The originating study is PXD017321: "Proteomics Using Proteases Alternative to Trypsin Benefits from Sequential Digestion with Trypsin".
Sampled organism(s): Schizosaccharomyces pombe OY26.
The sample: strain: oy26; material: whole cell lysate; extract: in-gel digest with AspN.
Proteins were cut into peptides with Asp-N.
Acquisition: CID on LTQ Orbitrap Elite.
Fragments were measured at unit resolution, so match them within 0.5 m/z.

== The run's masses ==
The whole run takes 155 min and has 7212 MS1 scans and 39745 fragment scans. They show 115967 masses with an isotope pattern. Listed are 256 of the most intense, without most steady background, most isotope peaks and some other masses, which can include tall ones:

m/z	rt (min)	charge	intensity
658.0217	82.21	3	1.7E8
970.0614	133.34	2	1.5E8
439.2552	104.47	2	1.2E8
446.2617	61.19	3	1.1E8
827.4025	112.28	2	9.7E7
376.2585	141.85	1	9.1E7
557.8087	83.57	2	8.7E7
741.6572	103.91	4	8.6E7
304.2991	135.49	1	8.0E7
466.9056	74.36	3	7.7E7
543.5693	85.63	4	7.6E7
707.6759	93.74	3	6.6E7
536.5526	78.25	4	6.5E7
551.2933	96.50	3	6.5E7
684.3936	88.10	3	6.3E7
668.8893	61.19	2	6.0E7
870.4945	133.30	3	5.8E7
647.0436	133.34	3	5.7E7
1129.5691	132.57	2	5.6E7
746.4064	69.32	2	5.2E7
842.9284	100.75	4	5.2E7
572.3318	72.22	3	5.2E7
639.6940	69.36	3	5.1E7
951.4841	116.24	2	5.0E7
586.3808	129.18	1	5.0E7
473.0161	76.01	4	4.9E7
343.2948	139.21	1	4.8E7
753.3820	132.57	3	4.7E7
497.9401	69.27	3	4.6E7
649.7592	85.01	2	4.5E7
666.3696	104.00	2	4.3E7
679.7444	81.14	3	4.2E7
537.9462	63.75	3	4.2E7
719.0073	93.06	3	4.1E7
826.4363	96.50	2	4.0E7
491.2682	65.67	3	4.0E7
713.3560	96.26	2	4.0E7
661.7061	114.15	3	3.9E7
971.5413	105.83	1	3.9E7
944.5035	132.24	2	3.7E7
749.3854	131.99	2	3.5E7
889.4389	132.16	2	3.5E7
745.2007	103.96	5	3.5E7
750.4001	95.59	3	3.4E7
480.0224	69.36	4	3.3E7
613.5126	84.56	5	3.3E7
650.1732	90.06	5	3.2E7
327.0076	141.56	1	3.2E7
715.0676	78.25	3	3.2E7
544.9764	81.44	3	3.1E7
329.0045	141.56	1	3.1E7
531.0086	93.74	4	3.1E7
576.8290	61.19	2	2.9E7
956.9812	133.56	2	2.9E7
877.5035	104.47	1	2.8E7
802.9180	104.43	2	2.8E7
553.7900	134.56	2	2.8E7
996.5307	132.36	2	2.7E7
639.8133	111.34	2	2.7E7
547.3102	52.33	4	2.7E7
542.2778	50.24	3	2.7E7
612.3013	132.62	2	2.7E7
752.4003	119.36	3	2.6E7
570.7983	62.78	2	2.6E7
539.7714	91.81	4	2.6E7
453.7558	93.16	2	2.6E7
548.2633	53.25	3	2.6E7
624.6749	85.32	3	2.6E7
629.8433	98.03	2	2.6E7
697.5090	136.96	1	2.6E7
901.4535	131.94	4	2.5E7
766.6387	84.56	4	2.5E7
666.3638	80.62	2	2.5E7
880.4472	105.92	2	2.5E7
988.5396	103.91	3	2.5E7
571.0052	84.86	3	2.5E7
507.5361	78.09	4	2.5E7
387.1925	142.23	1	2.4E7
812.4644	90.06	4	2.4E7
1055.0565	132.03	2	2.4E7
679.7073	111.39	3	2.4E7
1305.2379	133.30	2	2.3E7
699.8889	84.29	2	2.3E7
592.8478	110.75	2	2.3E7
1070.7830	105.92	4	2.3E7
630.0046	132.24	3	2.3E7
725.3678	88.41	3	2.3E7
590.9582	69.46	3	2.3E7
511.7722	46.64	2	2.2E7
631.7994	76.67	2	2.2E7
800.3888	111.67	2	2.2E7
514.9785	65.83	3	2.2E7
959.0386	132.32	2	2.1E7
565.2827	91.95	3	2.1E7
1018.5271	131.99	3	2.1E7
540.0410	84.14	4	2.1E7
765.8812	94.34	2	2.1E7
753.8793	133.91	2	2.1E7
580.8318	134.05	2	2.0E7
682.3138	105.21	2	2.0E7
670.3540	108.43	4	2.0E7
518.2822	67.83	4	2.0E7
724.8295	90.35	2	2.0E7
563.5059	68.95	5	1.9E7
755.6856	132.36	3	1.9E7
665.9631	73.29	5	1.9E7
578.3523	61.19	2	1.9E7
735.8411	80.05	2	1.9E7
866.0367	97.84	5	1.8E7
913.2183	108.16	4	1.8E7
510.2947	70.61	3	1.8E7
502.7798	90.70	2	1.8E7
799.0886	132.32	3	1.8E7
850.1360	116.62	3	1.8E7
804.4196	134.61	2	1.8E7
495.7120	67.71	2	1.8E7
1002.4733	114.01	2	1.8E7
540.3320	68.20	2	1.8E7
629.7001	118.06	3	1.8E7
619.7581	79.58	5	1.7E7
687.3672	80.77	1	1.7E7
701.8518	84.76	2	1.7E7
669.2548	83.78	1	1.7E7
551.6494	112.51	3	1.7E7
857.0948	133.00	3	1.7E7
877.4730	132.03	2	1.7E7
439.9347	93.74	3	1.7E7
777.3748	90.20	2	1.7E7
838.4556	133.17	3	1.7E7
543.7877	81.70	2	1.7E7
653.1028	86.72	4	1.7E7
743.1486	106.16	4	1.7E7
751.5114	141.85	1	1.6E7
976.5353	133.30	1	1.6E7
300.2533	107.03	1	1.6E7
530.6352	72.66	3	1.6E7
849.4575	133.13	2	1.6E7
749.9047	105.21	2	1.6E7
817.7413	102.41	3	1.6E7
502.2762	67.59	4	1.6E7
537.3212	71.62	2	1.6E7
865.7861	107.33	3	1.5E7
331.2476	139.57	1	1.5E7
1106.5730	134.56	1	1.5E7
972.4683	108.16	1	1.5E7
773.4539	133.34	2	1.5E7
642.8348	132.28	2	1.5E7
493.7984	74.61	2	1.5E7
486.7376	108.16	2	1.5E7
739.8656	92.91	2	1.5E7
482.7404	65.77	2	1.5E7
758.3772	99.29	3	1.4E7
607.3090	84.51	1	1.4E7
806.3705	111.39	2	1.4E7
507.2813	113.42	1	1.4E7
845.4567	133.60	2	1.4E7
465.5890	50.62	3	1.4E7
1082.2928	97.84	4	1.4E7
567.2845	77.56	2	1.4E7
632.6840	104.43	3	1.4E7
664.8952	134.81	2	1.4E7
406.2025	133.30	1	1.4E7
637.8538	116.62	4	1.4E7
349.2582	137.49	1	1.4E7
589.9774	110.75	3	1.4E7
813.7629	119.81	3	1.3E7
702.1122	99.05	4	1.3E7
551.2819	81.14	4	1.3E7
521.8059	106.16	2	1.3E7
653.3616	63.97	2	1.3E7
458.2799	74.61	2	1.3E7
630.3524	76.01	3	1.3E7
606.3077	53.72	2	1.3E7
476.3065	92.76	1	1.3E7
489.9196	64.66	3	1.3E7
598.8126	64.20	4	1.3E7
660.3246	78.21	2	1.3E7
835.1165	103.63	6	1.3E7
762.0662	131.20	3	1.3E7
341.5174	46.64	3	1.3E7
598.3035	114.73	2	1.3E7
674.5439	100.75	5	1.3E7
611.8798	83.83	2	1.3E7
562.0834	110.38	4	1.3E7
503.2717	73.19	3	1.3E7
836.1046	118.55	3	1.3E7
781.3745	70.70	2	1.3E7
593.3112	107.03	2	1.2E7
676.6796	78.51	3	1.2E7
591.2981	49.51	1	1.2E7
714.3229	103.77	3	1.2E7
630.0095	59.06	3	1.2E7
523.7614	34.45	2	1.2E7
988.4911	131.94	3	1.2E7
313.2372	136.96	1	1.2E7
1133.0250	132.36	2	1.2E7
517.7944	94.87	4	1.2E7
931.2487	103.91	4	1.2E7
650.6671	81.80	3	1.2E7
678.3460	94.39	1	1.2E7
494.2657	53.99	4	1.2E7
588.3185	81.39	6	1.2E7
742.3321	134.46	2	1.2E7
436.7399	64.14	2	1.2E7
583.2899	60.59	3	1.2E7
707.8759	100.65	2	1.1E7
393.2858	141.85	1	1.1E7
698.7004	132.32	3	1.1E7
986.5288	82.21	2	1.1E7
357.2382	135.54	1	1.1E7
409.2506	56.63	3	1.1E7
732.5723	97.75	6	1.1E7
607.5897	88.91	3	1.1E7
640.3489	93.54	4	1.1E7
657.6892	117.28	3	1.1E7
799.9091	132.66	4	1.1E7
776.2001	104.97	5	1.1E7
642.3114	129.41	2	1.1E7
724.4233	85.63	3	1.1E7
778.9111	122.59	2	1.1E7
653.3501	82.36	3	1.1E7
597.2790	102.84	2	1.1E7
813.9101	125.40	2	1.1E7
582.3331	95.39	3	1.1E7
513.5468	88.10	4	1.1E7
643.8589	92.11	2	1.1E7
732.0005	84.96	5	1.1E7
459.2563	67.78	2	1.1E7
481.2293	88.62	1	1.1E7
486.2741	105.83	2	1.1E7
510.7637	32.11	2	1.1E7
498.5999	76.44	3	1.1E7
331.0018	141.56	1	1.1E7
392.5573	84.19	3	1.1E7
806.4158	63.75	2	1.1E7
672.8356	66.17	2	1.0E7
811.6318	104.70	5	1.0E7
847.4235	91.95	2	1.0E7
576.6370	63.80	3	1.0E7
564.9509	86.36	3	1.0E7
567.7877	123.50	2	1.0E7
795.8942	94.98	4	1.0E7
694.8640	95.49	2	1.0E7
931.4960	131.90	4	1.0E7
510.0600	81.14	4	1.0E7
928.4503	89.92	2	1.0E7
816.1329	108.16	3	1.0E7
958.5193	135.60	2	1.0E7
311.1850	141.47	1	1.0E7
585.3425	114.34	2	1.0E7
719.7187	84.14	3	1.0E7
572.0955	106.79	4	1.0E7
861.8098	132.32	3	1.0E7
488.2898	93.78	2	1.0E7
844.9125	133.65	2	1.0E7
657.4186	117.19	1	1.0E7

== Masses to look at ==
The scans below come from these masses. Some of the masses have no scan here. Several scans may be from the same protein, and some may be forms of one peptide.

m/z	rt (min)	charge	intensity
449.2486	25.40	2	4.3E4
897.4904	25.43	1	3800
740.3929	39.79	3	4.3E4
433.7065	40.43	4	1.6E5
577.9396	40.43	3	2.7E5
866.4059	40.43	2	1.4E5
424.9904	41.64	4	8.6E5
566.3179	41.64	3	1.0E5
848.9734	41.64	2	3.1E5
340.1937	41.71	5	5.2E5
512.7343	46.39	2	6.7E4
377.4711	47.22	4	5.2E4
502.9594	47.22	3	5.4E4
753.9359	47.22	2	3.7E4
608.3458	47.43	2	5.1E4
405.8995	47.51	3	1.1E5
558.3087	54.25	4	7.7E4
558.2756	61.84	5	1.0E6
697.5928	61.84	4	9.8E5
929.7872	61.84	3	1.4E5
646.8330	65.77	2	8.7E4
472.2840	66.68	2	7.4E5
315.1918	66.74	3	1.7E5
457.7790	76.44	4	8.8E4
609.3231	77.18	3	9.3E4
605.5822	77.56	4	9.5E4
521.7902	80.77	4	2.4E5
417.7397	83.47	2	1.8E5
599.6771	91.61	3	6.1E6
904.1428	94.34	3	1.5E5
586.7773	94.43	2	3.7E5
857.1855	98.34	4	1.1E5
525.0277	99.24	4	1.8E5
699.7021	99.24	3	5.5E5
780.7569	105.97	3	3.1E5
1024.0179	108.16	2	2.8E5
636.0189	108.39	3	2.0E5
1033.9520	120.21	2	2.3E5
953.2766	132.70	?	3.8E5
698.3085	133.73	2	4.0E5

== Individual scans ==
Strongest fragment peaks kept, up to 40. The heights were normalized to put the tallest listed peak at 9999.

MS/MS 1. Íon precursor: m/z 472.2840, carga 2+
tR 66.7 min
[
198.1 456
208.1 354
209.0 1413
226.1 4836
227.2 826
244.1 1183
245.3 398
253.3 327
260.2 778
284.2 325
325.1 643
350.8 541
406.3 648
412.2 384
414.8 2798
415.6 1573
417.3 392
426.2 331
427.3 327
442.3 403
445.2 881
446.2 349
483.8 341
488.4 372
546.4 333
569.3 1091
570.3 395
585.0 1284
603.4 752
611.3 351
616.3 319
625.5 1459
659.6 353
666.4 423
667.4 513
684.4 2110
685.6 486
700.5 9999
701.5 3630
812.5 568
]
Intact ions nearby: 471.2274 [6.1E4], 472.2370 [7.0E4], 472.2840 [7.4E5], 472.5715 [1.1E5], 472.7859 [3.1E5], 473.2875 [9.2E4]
Putative peptide: DKPFPVKL, 0.99
From: Pyruvate dehydrogenase E1 component subunit alpha, mitochondrial (pda1, Q10489)
Peak labels: 260.2 [y(2)], 603.4 [y(5)], 700.5 [y(6)], 350.8 [y(6)++], 414.8 [y(7)++], 244.1 [b(2)], 488.4 [b(4)], 684.4 [b(6)], 812.5 [b(7)], 226.1 [b(2)-H2O], 666.4 [b(6)-H2O], 667.4 [b(6)-NH3], 685.6 [b(6) M+1], 701.5 [y(6) M+1]

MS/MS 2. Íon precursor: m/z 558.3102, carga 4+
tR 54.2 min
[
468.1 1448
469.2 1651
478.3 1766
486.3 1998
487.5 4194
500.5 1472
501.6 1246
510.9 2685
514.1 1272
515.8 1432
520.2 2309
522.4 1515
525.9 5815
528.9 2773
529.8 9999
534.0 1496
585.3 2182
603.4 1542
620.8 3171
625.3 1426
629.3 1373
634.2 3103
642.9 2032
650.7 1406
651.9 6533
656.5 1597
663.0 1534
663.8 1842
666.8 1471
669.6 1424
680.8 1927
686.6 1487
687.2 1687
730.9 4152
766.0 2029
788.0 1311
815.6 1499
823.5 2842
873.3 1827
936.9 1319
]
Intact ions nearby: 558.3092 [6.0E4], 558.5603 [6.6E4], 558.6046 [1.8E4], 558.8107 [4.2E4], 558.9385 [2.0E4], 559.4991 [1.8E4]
Putative peptide: DGAKVHRELRNAINAVQKGPG, 0.90
From: Mannan polymerase complex subunit mnn9 (mnn9, O36022)
Peak labels: 486.3 [y(5)], 585.3 [y(6)], 656.5 [y(7)], 669.6 [y(13)++], 620.8 [y(17)+++], 730.9 [b(13)++], 788.0 [b(14)++], 525.9 [b(14)+++], 823.5 [b(15)++], 873.3 [b(16)++], 936.9 [b(17)++]

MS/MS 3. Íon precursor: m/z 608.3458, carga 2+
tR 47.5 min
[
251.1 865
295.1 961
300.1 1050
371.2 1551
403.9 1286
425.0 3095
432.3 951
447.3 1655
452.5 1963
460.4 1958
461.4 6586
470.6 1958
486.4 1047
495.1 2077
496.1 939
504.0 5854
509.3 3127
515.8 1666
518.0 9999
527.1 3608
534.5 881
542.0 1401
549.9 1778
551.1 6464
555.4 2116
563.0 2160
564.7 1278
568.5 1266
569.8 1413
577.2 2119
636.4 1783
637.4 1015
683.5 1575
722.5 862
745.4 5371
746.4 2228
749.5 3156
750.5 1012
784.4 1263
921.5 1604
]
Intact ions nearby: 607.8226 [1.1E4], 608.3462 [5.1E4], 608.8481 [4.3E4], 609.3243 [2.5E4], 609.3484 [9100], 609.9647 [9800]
Putative peptide: DAVLRKTHLY, 0.99
From: Transcription factor iws1 (iws1, O42964)
Peak labels: 295.1 [y(2)], 432.3 [y(3)], 551.1 [y(9)++], 555.4 [b(5)], 683.5 [b(6)], 784.4 [b(7)], 921.5 [b(8)], 461.4 [b(8)++], 518.0 [b(9)++], 371.2 [a(4)]

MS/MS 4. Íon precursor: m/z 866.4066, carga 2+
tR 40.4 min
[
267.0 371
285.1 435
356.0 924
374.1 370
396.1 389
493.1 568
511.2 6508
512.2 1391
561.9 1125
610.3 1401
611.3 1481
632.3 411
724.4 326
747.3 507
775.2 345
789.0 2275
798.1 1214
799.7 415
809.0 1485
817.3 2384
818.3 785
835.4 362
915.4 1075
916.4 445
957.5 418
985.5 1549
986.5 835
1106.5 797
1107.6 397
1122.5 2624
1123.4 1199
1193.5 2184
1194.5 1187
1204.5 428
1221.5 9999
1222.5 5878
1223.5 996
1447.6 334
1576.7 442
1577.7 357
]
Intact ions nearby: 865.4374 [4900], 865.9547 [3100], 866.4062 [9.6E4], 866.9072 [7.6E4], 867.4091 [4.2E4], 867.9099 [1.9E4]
Putative peptide: DATTSRANPAHVPEEH, 0.99
From: Pyruvate dehydrogenase E1 component subunit alpha, mitochondrial (pda1, Q10489)
Peak labels: 285.1 [y(2)], 511.2 [y(4)], 610.3 [y(5)], 747.3 [y(6)], 818.3 [y(7)], 915.4 [y(8)], 809.0 [y(15)++], 632.3 [b(6)], 817.3 [b(8)], 985.5 [b(10)], 1122.5 [b(11)], 561.9 [b(11)++], 1221.5 [b(12)], 611.3 [b(12)++], 1447.6 [b(14)], 724.4 [b(14)++], 1576.7 [b(15)], 789.0 [b(15)++], 267.0 [y(2)-H2O], 396.1 [y(3)-H2O], 493.1 [y(4)-H2O], 799.7 [y(15)-H2O++], 1204.5 [b(12)-NH3], 957.5 [a(10)], 1193.5 [a(12)], 512.2 [y(4) M+1], 916.4 [y(8) M+1], 986.5 [b(10) M+1], 1123.4 [b(11) M+1], 1222.5 [b(12) M+1], 1577.7 [b(15) M+1]

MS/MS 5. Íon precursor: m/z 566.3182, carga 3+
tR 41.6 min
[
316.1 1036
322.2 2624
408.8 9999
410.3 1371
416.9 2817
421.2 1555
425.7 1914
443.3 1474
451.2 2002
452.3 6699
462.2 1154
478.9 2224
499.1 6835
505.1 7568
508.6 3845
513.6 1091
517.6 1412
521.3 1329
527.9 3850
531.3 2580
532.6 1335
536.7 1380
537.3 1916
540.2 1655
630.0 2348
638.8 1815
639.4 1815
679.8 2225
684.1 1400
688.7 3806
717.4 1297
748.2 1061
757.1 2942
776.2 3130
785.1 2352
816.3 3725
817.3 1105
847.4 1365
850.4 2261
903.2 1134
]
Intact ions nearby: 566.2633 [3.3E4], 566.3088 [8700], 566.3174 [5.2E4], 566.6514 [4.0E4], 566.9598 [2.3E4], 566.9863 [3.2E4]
Putative peptide: AIHVKGQLPNAHFHK, 0.90
From: Large ribosomal subunit protein eL13 (rpl13, O74175)
Peak labels: 639.4 [y(5)], 850.4 [y(7)], 425.7 [y(7)++], 638.8 [y(11)++], 688.7 [y(12)++], 757.1 [y(13)++], 505.1 [y(13)+++], 322.2 [b(3)], 421.2 [b(4)], 847.4 [b(8)], 776.2 [b(14)++], 531.3 [b(5)-H2O]

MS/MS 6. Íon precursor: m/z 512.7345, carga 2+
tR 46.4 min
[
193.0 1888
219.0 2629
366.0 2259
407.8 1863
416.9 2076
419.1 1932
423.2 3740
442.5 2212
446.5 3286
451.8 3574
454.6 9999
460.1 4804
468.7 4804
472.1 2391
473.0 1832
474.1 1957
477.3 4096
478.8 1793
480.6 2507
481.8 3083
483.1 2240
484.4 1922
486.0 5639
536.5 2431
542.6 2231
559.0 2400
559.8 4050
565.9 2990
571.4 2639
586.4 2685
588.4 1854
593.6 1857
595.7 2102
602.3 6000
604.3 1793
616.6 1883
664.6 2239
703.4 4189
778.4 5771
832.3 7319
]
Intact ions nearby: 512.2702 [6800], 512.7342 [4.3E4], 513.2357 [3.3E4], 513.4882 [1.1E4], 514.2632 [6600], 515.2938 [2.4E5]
Putative peptide: DMNKITESS, 0.99
From: Mannan polymerase complex subunit mnn9 (mnn9, O36022)
Peak labels: 193.0 [y(2)], 423.2 [y(4)], 778.4 [y(7)], 602.3 [b(5)], 703.4 [b(6)], 832.3 [b(7)], 416.9 [b(7)++], 219.0 [a(2)]

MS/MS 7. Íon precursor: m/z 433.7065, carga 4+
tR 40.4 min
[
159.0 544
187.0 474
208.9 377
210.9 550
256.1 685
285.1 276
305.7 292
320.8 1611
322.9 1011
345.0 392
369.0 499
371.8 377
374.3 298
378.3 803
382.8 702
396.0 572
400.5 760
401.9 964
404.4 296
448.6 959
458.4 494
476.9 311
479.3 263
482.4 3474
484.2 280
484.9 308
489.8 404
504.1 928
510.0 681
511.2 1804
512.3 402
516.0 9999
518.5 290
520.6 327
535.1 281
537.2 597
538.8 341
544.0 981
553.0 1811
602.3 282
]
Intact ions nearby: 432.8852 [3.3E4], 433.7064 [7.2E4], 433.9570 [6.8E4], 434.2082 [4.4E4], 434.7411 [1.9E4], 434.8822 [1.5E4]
Putative peptide: DATTSRANPAHVPEEH, 0.99
From: Pyruvate dehydrogenase E1 component subunit alpha, mitochondrial (pda1, Q10489)
Peak labels: 285.1 [y(2)], 511.2 [y(4)], 482.4 [y(13)+++], 516.0 [y(14)+++], 187.0 [b(2)], 553.0 [b(11)-H2O++], 159.0 [a(2)], 448.6 [y(12)+++ or b(9)-H2O++], 512.3 [y(4) M+1]

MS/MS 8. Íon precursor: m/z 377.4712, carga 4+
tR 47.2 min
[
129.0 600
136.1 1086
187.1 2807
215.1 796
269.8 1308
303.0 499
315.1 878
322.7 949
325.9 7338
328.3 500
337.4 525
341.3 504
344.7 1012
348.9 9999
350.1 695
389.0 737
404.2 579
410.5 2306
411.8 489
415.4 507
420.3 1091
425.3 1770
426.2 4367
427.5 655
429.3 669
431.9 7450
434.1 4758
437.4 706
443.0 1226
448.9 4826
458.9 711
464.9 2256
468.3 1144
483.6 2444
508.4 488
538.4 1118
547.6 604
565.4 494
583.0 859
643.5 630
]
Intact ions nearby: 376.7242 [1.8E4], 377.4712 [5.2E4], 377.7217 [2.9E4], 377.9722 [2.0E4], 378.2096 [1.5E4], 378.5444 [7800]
Putative peptide: DVKAKVSEIRKAY, 0.99
From: Uncharacterized calcium-binding protein C800.10c (SPBC800.10c, Q9HGL2)
Peak labels: 325.9 [y(5)++], 434.1 [y(7)++], 483.6 [y(8)++], 322.7 [y(8)+++], 547.6 [y(9)++], 583.0 [y(10)++], 431.9 [y(11)+++], 464.9 [y(12)+++], 215.1 [b(2)], 429.3 [b(8)++], 538.4 [y(9)-H2O++], 420.3 [b(8)-H2O++], 187.1 [a(2)], 315.1 [a(3)], 136.1 [imm Y]

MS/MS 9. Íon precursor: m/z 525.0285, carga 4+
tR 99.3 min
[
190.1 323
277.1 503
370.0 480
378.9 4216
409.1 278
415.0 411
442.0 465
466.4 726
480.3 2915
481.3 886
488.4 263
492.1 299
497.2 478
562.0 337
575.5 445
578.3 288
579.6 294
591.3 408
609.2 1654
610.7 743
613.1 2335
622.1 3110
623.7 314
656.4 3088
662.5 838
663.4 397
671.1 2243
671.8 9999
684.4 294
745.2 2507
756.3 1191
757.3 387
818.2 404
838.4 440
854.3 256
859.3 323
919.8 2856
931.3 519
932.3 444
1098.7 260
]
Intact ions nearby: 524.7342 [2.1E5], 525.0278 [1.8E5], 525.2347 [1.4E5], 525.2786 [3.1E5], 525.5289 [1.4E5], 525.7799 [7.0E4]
Putative peptide: DKPFPVKLDDSVFEGYKI, 0.99
From: Pyruvate dehydrogenase E1 component subunit alpha, mitochondrial (pda1, Q10489)
Peak labels: 480.3 [y(4)], 609.2 [y(5)], 756.3 [y(6)], 378.9 [y(6)++], 488.4 [b(4)], 684.4 [b(6)], 622.1 [b(11)++], 671.8 [b(12)++], 745.2 [b(13)++], 919.8 [b(16)++], 591.3 [y(5)-H2O], 662.5 [b(12)-H2O++], 656.4 [b(17)+++ or a(6)], 481.3 [y(4) M+1], 757.3 [y(6) M+1]

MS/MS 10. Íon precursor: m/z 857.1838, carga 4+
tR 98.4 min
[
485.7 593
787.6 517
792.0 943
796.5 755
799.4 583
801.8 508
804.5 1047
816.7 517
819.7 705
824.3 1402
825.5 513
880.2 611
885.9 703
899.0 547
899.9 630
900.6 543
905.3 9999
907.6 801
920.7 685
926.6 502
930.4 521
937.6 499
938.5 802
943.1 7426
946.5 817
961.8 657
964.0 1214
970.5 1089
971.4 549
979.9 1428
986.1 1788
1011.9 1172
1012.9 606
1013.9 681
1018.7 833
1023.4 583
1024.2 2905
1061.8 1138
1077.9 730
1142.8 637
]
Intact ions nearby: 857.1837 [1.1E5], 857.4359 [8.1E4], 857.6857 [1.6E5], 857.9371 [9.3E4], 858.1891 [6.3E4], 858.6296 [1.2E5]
Putative peptide: DELNELGENEEEVLTEQKQLDPTLAAKKEL, 0.90
From: Transcription factor iws1 (iws1, O42964)
Peak labels: 970.5 [y(9)], 792.0 [y(14)++], 964.0 [y(17)++], 905.3 [y(24)+++], 971.4 [y(9) M+1]

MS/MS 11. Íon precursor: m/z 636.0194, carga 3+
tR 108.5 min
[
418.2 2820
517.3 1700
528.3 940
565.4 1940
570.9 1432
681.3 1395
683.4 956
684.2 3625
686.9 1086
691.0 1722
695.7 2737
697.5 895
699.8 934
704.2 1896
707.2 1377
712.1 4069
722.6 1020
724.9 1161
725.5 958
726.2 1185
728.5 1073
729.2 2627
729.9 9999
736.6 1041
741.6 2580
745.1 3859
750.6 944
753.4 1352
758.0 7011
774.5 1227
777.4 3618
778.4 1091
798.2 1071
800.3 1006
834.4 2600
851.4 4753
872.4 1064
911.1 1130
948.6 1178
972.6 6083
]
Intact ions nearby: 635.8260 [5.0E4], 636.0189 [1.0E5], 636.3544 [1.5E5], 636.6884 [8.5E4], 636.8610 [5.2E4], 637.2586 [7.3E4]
Putative peptide: DYPRNLISLGFIVPSSK, 0.90
From: Mannan polymerase complex subunit mnn9 (mnn9, O36022)
Peak labels: 418.2 [y(4)], 517.3 [y(5)], 777.4 [y(7)], 834.4 [y(8)], 872.4 [b(7)], 695.7 [b(12)++], 745.1 [b(13)++], 565.4 [b(10)++ or y(11)-H2O++], 778.4 [y(7) M+1]

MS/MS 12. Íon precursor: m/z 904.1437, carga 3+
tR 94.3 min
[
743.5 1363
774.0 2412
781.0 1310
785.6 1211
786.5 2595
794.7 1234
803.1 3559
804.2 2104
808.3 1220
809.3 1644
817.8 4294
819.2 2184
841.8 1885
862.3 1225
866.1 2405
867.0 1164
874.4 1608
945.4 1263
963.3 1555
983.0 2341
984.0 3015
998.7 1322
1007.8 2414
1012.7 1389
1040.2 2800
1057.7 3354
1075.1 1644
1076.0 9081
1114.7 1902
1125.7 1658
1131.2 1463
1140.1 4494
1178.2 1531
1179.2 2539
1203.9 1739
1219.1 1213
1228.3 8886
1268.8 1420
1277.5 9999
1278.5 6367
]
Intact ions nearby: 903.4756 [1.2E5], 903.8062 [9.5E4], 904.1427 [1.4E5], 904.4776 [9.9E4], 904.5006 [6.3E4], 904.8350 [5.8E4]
Putative peptide: none found

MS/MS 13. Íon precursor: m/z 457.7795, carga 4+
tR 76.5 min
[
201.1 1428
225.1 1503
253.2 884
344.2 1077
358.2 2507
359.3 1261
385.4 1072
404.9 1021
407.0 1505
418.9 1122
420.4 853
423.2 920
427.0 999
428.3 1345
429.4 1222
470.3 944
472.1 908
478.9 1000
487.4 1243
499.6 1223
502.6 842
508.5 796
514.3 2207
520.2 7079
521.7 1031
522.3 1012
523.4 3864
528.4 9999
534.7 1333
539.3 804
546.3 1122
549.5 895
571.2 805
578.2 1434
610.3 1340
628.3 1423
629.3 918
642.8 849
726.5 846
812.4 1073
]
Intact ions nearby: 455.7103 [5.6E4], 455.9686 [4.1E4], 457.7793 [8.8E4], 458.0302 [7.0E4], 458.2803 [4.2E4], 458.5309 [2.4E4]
Putative peptide: no confident match

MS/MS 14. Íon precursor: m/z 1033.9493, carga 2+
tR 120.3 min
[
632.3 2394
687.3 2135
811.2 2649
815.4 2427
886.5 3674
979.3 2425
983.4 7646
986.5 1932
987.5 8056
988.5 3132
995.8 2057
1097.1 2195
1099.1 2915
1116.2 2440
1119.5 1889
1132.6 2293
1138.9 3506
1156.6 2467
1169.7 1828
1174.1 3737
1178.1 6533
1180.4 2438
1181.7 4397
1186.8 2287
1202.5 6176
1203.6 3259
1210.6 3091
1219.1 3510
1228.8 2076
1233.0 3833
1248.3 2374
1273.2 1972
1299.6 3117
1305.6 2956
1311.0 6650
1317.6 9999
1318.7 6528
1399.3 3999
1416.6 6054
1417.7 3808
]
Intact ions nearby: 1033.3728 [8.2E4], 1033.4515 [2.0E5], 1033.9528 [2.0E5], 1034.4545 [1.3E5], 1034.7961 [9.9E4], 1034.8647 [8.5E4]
Putative peptide: DFNSWVDSQTAQELASHM with an M+1 precursor, 0.90
From: Mannan polymerase complex subunit mnn9 (mnn9, O36022)
Peak labels: 687.3 [y(6)], 815.4 [y(7)], 886.5 [y(8)], 987.5 [y(9)], 1202.5 [y(11)], 1317.6 [y(12)], 1416.6 [y(13)], 1180.4 [b(10)], 632.3 [b(5)-H2O], 988.5 [y(9) M+1], 1203.6 [y(11) M+1], 1318.7 [y(12) M+1], 1417.7 [y(13) M+1]

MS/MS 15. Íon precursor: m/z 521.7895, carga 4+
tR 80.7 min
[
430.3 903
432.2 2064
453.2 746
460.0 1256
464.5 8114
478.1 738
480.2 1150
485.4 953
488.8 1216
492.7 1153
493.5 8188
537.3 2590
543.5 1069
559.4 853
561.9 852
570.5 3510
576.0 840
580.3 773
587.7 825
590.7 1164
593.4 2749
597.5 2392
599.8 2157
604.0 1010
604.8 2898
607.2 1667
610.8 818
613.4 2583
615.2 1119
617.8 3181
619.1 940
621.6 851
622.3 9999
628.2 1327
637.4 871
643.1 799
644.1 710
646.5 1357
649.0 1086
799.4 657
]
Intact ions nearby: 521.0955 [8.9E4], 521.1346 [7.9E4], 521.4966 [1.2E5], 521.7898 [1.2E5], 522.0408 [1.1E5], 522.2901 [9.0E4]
Putative peptide: DDEVLRLREQMRLAALR, 0.90
From: Transcription factor iws1 (iws1, O42964)
Peak labels: 430.3 [y(4)], 543.5 [y(5)], 622.3 [y(10)++], 453.2 [y(11)+++]

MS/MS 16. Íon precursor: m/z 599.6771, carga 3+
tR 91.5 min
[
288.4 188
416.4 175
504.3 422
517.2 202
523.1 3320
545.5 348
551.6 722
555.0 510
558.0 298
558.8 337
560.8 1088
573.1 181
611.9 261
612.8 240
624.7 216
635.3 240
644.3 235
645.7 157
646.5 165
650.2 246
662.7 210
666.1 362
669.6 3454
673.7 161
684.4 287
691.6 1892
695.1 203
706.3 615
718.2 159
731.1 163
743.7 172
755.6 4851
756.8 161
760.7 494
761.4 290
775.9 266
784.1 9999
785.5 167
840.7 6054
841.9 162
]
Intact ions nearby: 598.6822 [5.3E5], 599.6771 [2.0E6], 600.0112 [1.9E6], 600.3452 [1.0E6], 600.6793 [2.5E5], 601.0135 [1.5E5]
Putative peptide: DTYVILKDKYAKQLV, 0.20; else RLERELKEVKTAPVE, 0.10
The fragments do not clearly separate these candidates.
From: tRNA (uracil-O(2)-)-methyltransferase (trm44, O74516), if the peptide is right
Peak labels for the leading candidate: 784.1 [b(13)++], 523.1 [b(13)+++], 840.7 [b(14)++], 560.8 [b(14)+++]

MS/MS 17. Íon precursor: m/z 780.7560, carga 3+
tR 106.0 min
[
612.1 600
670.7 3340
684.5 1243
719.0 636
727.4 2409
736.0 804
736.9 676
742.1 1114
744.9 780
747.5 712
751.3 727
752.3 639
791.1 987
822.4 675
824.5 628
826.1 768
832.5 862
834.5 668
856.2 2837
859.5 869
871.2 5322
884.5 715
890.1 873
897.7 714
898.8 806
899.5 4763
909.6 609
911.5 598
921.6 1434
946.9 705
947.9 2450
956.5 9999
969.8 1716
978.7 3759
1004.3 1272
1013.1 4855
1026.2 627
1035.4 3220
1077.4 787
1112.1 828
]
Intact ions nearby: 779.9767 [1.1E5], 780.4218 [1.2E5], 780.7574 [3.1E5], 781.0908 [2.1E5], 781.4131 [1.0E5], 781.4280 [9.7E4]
Putative peptide: DAELNSEQLPATEKLKMLPLV with an M+1 precursor, 0.65; else DAELNSEQ[+0.9840]LPATEKLKMLPLV, 0.20; else DAELN[+0.9840]SEQLPATEKLKMLPLV, 0.05
A deamidated peptide is hard to tell from a heavier isotope of the unmodified one.
From: Transcription factor iws1 (iws1, O42964)
Peak labels for the leading candidate: 670.7 [y(12)++], 727.4 [y(13)++], 791.1 [y(14)++], 956.5 [y(17)++], 1013.1 [y(18)++], 1077.4 [y(19)++], 884.5 [b(16)++], 890.1 [y(16)-H2O++]

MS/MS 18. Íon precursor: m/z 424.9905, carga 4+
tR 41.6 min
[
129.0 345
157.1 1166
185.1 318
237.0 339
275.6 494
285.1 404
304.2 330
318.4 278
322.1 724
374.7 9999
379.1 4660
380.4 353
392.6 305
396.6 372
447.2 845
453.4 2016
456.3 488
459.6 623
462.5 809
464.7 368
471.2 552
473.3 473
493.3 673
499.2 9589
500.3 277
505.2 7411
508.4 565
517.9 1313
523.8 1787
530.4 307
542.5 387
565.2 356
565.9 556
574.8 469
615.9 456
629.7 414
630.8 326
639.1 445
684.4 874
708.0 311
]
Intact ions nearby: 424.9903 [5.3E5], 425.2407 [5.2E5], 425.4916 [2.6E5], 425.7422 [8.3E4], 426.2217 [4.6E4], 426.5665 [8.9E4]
Putative peptide: AIHVKGQLPNAHFHK, 0.95
From: Large ribosomal subunit protein eL13 (rpl13, O74175)
Peak labels: 574.8 [y(10)++], 505.2 [y(13)+++], 185.1 [b(2)], 517.9 [b(14)+++], 157.1 [a(2)]

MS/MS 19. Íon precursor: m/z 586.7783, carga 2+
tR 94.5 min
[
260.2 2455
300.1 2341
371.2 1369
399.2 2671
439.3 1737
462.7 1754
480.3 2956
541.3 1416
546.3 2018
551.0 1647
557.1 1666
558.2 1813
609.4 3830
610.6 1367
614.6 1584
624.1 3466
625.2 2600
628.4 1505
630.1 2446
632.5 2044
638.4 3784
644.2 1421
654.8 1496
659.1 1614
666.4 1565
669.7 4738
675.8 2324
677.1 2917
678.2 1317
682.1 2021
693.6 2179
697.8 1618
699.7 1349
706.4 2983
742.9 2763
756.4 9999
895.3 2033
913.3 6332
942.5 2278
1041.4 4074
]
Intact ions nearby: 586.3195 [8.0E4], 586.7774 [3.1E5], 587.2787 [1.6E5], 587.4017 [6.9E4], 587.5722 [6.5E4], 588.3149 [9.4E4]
Against scan 9, the neutral mass is about 924.54 Da lighter. The peaks in common include that scan's y(4), y(5) and y(6).
Putative peptide: DDSVFEGYKI, 0.99
From: Pyruvate dehydrogenase E1 component subunit alpha, mitochondrial (pda1, Q10489)
Peak labels: 260.2 [y(2)], 480.3 [y(4)], 609.4 [y(5)], 756.4 [y(6)], 942.5 [y(8)], 913.3 [b(8)], 1041.4 [b(9)], 300.1 [b(3)-H2O], 399.2 [b(4)-H2O], 546.3 [b(5)-H2O], 895.3 [b(8)-H2O]

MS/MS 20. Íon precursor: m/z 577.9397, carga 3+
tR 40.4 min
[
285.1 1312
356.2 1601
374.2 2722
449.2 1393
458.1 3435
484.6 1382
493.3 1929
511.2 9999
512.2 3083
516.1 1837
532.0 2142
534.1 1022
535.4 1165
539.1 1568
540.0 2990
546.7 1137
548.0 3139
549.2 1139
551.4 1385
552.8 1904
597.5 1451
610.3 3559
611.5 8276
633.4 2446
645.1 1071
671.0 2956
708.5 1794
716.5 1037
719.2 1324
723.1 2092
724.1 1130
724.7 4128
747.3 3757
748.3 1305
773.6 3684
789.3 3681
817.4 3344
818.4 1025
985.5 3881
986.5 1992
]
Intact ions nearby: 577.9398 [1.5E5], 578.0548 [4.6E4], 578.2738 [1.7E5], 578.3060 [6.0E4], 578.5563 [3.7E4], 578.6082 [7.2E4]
The same neutral mass as scan 7, at another charge and at about the same time. Recurring here: scan 7's y(2), y(4) and y(14)+++.
Putative peptide: DATTSRANPAHVPEEH, 0.99
From: Pyruvate dehydrogenase E1 component subunit alpha, mitochondrial (pda1, Q10489)
Peak labels: 285.1 [y(2)], 511.2 [y(4)], 610.3 [y(5)], 747.3 [y(6)], 374.2 [y(6)++], 818.4 [y(7)], 723.1 [y(13)++], 773.6 [y(14)++], 516.1 [y(14)+++], 817.4 [b(8)], 985.5 [b(10)], 611.5 [b(12)++], 724.7 [b(14)++], 789.3 [b(15)++], 552.8 [b(11)-H2O++], 458.1 [b(9)++ or y(8)++], 493.3 [b(10)++ or y(4)-H2O], 512.2 [y(4) M+1], 748.3 [y(6) M+1], 986.5 [b(10) M+1]

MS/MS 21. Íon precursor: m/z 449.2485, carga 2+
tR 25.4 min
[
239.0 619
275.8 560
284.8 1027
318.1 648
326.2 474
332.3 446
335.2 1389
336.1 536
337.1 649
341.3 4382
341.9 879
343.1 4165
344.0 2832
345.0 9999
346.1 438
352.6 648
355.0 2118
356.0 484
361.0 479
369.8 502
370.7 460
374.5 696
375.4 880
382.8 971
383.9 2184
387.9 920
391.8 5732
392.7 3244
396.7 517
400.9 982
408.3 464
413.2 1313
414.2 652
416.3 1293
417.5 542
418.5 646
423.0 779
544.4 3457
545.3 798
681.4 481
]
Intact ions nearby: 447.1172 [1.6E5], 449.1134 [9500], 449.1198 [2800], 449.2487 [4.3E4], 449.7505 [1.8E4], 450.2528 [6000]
Putative peptide: DTHKRGAL, 0.98
From: Uncharacterized calcium-binding protein C800.10c (SPBC800.10c, Q9HGL2)
Peak labels: 416.3 [y(4)], 544.4 [y(5)], 681.4 [y(6)], 341.3 [y(6)++], 391.8 [y(7)++], 383.9 [b(7)++], 382.8 [y(7)-H2O++], 326.2 [a(3)], 545.3 [y(5) M+1]

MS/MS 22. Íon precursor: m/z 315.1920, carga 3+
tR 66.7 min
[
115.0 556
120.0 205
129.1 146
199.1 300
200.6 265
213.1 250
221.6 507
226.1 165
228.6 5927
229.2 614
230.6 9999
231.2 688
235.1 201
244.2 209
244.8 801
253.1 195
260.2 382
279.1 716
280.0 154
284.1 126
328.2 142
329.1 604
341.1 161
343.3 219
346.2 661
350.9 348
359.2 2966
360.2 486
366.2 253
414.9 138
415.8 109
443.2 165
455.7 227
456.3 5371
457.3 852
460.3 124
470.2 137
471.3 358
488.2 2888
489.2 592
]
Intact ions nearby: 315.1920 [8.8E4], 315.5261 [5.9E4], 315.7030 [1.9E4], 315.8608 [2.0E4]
Same neutral mass as scan 1, in a different charge state and at about the same time. Recurring here: that scan's b(2), b(4), y(2) and y(6)++.
Putative peptide: DKPFPVKL, 0.99
From: Pyruvate dehydrogenase E1 component subunit alpha, mitochondrial (pda1, Q10489)
Peak labels: 260.2 [y(2)], 359.2 [y(3)], 456.3 [y(4)], 228.6 [y(4)++], 350.9 [y(6)++], 244.2 [b(2)], 488.2 [b(4)], 244.8 [b(4)++], 120.0 [imm F], 360.2 [y(3) M+1], 457.3 [y(4) M+1], 489.2 [b(4) M+1]

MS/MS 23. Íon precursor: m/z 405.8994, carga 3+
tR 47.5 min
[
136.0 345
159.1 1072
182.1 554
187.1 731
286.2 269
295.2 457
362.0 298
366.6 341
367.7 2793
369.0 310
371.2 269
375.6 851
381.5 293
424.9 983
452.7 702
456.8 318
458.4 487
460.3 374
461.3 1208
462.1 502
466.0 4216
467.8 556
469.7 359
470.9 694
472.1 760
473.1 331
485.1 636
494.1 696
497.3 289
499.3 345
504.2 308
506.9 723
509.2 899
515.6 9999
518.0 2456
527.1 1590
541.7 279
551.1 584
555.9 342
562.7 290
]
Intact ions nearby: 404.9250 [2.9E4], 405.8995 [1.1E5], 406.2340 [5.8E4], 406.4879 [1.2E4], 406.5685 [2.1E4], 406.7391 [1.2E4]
Same neutral mass as scan 3, in a different charge state and at about the same time. The peaks in common include scan 3's b(8)++, b(9)++ and y(2).
Putative peptide: DAVLRKTHLY, 0.99
From: Transcription factor iws1 (iws1, O42964)
Peak labels: 182.1 [y(1)], 295.2 [y(2)], 466.0 [y(7)++], 515.6 [y(8)++], 367.7 [y(9)+++], 187.1 [b(2)], 286.2 [b(3)], 461.3 [b(8)++], 518.0 [b(9)++], 159.1 [a(2)], 509.2 [b(9)-H2O++ or b(9)-NH3++], 136.0 [imm Y]

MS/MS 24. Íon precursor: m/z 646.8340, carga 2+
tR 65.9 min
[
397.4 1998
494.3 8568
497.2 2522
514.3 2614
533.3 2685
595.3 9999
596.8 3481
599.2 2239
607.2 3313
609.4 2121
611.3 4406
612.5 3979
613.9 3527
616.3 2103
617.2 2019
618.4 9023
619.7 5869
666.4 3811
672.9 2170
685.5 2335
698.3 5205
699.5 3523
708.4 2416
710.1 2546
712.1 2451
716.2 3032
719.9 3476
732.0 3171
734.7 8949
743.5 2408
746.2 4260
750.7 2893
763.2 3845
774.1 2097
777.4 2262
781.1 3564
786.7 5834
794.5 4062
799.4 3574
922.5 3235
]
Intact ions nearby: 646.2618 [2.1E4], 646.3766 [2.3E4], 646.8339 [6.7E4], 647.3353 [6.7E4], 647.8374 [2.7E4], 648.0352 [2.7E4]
Putative peptide: DGVVQQATPHIQ, 0.99
From: Uncharacterized calcium-binding protein C800.10c (SPBC800.10c, Q9HGL2)
Peak labels: 494.3 [y(4)], 595.3 [y(5)], 666.4 [y(6)], 794.5 [y(7)], 922.5 [y(8)], 698.3 [b(7)], 799.4 [b(8)], 777.4 [y(7)-NH3], 609.4 [b(6)-H2O]

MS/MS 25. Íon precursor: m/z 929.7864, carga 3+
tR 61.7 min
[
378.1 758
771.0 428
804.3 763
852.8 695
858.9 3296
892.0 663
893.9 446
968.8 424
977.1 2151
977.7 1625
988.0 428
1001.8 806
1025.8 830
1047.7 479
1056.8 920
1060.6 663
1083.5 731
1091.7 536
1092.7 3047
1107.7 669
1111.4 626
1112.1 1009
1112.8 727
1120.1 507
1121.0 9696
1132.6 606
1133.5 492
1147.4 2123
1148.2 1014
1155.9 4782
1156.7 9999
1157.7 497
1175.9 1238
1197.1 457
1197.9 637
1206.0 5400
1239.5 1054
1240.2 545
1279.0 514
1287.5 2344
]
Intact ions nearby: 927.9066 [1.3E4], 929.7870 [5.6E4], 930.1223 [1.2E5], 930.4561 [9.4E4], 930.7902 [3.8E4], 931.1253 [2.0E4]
Putative peptide: DVYVAGTEPAYARGRNSLEYHQYK, 0.90
From: Pyruvate dehydrogenase E1 component subunit alpha, mitochondrial (pda1, Q10489)
Peak labels: 977.1 [y(16)++], 1121.0 [y(19)++], 1155.9 [y(20)++], 1206.0 [y(21)++], 1287.5 [y(22)++], 858.9 [y(22)+++], 378.1 [b(3)], 1025.8 [b(19)++], 1175.9 [b(21)++], 1239.5 [b(22)++], 1147.4 [y(20)-H2O++ or y(20)-NH3++]

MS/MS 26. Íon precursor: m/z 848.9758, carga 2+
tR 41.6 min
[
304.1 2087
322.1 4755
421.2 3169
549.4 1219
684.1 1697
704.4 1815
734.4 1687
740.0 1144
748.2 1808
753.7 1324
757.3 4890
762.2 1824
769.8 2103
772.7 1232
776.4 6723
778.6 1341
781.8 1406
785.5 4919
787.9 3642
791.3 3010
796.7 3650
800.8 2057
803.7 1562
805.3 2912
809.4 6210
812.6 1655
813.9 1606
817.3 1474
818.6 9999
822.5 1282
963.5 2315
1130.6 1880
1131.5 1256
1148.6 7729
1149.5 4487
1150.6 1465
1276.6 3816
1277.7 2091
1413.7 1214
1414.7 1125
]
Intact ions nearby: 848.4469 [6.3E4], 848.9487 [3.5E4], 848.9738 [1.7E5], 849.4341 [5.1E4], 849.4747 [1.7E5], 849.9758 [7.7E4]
The same neutral mass as scan 5, in a different charge state and at about the same time. The peaks in common include scan 5's b(3), b(4), b(14)++ and y(13)++.
Putative peptide: AIHVKGQLPNAHFHK, 0.99
From: Large ribosomal subunit protein eL13 (rpl13, O74175)
Peak labels: 963.5 [y(8)], 1148.6 [y(10)], 1276.6 [y(11)], 757.3 [y(13)++], 813.9 [y(14)++], 322.1 [b(3)], 421.2 [b(4)], 549.4 [b(5)], 734.4 [b(7)], 1413.7 [b(13)], 776.4 [b(14)++], 1130.6 [y(10)-H2O], 304.1 [b(3)-H2O], 1149.5 [y(10) M+1], 1277.7 [y(11) M+1], 1414.7 [b(13) M+1]

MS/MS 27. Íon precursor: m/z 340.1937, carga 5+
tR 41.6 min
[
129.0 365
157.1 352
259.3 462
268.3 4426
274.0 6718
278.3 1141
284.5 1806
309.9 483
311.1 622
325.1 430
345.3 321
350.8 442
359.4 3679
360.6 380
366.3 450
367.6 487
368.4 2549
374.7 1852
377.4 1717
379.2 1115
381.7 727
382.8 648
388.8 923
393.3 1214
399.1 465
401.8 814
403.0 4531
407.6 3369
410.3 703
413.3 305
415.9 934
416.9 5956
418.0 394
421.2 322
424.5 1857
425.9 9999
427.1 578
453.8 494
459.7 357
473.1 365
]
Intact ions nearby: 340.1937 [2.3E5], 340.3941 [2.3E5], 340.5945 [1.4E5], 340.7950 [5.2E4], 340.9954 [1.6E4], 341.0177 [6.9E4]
Putative peptide: AIHVKGQLPNAHFHK, 0.90
From: Large ribosomal subunit protein eL13 (rpl13, O74175)
Peak labels: 425.9 [y(7)++], 421.2 [b(4)], 424.5 [b(8)++], 393.3 [a(4)], 377.4 [y(6)++ or b(11)+++]

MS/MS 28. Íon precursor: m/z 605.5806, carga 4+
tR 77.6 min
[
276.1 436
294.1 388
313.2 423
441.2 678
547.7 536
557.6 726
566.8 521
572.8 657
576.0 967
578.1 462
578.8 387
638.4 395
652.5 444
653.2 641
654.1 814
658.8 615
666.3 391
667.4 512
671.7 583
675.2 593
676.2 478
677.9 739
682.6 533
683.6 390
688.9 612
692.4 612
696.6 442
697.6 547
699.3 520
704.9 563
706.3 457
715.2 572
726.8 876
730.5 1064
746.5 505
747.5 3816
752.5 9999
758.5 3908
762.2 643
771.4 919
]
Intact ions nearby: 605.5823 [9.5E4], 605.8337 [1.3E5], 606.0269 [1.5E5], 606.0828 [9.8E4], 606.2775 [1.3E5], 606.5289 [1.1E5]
Putative peptide: no reliable match

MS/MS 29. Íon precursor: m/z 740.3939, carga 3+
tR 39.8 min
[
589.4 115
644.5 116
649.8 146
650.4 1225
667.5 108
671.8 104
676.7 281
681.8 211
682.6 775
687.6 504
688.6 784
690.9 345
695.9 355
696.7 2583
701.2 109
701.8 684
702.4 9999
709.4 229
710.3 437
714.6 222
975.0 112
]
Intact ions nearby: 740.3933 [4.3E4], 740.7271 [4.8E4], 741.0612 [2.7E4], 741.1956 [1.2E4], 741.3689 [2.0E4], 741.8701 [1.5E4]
Putative peptide: DPGTTYRSREEVQKVRAAR, 0.60
From: Pyruvate dehydrogenase E1 component subunit alpha, mitochondrial (pda1, Q10489), if the peptide is right
Peak labels: 702.4 [y(18)+++], 696.7 [b(12)++]

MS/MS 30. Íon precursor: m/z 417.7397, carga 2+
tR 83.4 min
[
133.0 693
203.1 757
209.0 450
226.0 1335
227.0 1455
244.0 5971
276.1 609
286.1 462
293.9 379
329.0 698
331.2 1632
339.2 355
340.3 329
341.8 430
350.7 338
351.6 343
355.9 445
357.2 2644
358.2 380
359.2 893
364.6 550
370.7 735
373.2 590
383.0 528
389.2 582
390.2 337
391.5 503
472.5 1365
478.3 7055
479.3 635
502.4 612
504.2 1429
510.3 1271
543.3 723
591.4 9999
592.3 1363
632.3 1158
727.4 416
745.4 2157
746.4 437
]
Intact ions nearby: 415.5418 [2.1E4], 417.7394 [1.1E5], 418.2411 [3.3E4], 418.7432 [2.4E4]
Putative peptide: DQLFKIA, 0.99
From: Uncharacterized calcium-binding protein C800.10c (SPBC800.10c, Q9HGL2)
Peak labels: 203.1 [y(2)], 331.2 [y(3)], 478.3 [y(4)], 591.4 [y(5)], 244.0 [b(2)], 357.2 [b(3)], 504.2 [b(4)], 632.3 [b(5)], 745.4 [b(6)], 226.0 [b(2)-H2O], 227.0 [b(2)-NH3], 339.2 [b(3)-H2O], 727.4 [b(6)-H2O], 358.2 [b(3) M+1], 479.3 [y(4) M+1], 592.3 [y(5) M+1], 746.4 [b(6) M+1]

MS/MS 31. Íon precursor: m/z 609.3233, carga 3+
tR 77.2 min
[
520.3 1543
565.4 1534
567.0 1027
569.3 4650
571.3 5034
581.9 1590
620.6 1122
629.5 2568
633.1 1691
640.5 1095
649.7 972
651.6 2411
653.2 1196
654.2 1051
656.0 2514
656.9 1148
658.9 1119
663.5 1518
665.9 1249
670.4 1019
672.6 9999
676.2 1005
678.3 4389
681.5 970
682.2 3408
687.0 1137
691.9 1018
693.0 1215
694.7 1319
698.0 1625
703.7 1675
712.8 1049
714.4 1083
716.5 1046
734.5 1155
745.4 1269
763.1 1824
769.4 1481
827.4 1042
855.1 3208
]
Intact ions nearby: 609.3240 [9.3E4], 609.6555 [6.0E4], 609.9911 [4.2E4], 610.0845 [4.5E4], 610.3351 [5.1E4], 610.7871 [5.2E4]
Putative peptide: DGLKSVNLTEEAPKPEV, 0.99
From: Uncharacterized calcium-binding protein C800.10c (SPBC800.10c, Q9HGL2)
Peak labels: 569.3 [y(5)], 640.5 [y(6)], 769.4 [y(7)], 663.5 [y(12)++], 571.3 [y(16)+++], 714.4 [b(7)], 629.5 [b(12)++], 678.3 [b(13)++], 855.1 [b(16)++], 827.4 [b(8) or y(15)++]

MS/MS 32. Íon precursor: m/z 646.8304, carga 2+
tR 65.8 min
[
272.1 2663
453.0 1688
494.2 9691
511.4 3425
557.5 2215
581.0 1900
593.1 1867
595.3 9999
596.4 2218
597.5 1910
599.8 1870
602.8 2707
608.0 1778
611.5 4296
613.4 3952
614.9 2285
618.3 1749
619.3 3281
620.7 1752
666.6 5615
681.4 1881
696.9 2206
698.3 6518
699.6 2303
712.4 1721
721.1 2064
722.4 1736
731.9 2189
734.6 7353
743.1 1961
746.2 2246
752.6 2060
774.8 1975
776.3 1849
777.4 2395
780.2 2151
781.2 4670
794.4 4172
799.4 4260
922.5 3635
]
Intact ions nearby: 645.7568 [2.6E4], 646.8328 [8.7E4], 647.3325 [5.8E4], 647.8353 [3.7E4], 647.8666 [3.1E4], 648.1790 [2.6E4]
The same precursor as scan 24 and at about the same time. Recurring here: that scan's b(7), b(8), y(4), y(5), y(7) and y(8).
Putative peptide: DGVVQQATPHIQ, 0.99
From: Uncharacterized calcium-binding protein C800.10c (SPBC800.10c, Q9HGL2)
Peak labels: 494.2 [y(4)], 595.3 [y(5)], 794.4 [y(7)], 922.5 [y(8)], 511.4 [y(9)++], 272.1 [b(3)], 698.3 [b(7)], 799.4 [b(8)], 777.4 [y(7)-NH3], 681.4 [b(7)-NH3], 596.4 [y(5) M+1]

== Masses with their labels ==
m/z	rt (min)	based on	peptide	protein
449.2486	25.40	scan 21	DTHKRGAL	SPBC800.10c
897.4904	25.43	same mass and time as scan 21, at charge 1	DTHKRGAL	SPBC800.10c
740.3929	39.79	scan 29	DPGTTYRSREEVQKVRAAR (uncertain)	pda1, if the peptide is right
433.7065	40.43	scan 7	DATTSRANPAHVPEEH	pda1
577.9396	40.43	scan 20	DATTSRANPAHVPEEH	pda1
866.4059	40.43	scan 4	DATTSRANPAHVPEEH	pda1
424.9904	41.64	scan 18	AIHVKGQLPNAHFHK	rpl13
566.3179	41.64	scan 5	AIHVKGQLPNAHFHK	rpl13
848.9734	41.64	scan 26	AIHVKGQLPNAHFHK	rpl13
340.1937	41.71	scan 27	AIHVKGQLPNAHFHK	rpl13
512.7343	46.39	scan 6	DMNKITESS	mnn9
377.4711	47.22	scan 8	DVKAKVSEIRKAY	SPBC800.10c
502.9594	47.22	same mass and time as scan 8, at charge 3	DVKAKVSEIRKAY	SPBC800.10c
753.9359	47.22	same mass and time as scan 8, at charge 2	DVKAKVSEIRKAY	SPBC800.10c
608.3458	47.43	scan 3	DAVLRKTHLY	iws1
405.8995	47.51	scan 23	DAVLRKTHLY	iws1
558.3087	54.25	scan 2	DGAKVHRELRNAINAVQKGPG	mnn9
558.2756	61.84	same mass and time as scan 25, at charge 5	DVYVAGTEPAYARGRNSLEYHQYK	pda1
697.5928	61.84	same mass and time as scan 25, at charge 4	DVYVAGTEPAYARGRNSLEYHQYK	pda1
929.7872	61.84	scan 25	DVYVAGTEPAYARGRNSLEYHQYK	pda1
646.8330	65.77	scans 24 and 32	DGVVQQATPHIQ	SPBC800.10c
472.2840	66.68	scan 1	DKPFPVKL	pda1
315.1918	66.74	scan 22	DKPFPVKL	pda1
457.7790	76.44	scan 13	unassigned	-
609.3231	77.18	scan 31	DGLKSVNLTEEAPKPEV	SPBC800.10c
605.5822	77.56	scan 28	unassigned	-
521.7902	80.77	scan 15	DDEVLRLREQMRLAALR	iws1
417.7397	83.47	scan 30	DQLFKIA	SPBC800.10c
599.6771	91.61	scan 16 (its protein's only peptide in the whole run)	DTYVILKDKYAKQLV (only a guess)	trm44, if the peptide is right (rests on one peptide)
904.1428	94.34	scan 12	unassigned	-
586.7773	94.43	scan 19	DDSVFEGYKI	pda1
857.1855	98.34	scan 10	DELNELGENEEEVLTEQKQLDPTLAAKKEL	iws1
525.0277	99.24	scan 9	DKPFPVKLDDSVFEGYKI	pda1
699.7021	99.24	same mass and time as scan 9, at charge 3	DKPFPVKLDDSVFEGYKI	pda1
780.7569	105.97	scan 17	DAELNSEQLPATEKLKMLPLV with an M+1 precursor (uncertain)	iws1
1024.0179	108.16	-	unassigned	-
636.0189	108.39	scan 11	DYPRNLISLGFIVPSSK	mnn9
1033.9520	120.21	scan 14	DFNSWVDSQTAQELASHM with an M+1 precursor	mnn9
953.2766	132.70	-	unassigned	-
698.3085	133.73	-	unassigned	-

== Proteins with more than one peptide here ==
- Scans 1, 4, 7, 9, 19, 20, 22 and 25: 5 peptides of Pyruvate dehydrogenase E1 component subunit alpha, mitochondrial (pda1, Q10489). These scans cover residues 31-64 and 386-409 of its 409 residues. Scan 29 may belong here too.
- Scans 2, 6, 11 and 14: 4 peptides of Mannan polymerase complex subunit mnn9 (mnn9, O36022). These scans cover residues 51-59, 89-126 and 225-242 of its 337 residues.
- Scans 3, 10, 15, 17 and 23: 4 peptides of Transcription factor iws1 (iws1, O42964). These scans cover residues 130-159 and 186-233 of its 428 residues.
- Scans 8, 21, 24, 30, 31 and 32: 5 peptides of Uncharacterized calcium-binding protein C800.10c (SPBC800.10c, Q9HGL2). These scans cover residues 14-20, 179-186, 535-547, 699-715 and 936-947 of its 1116 residues.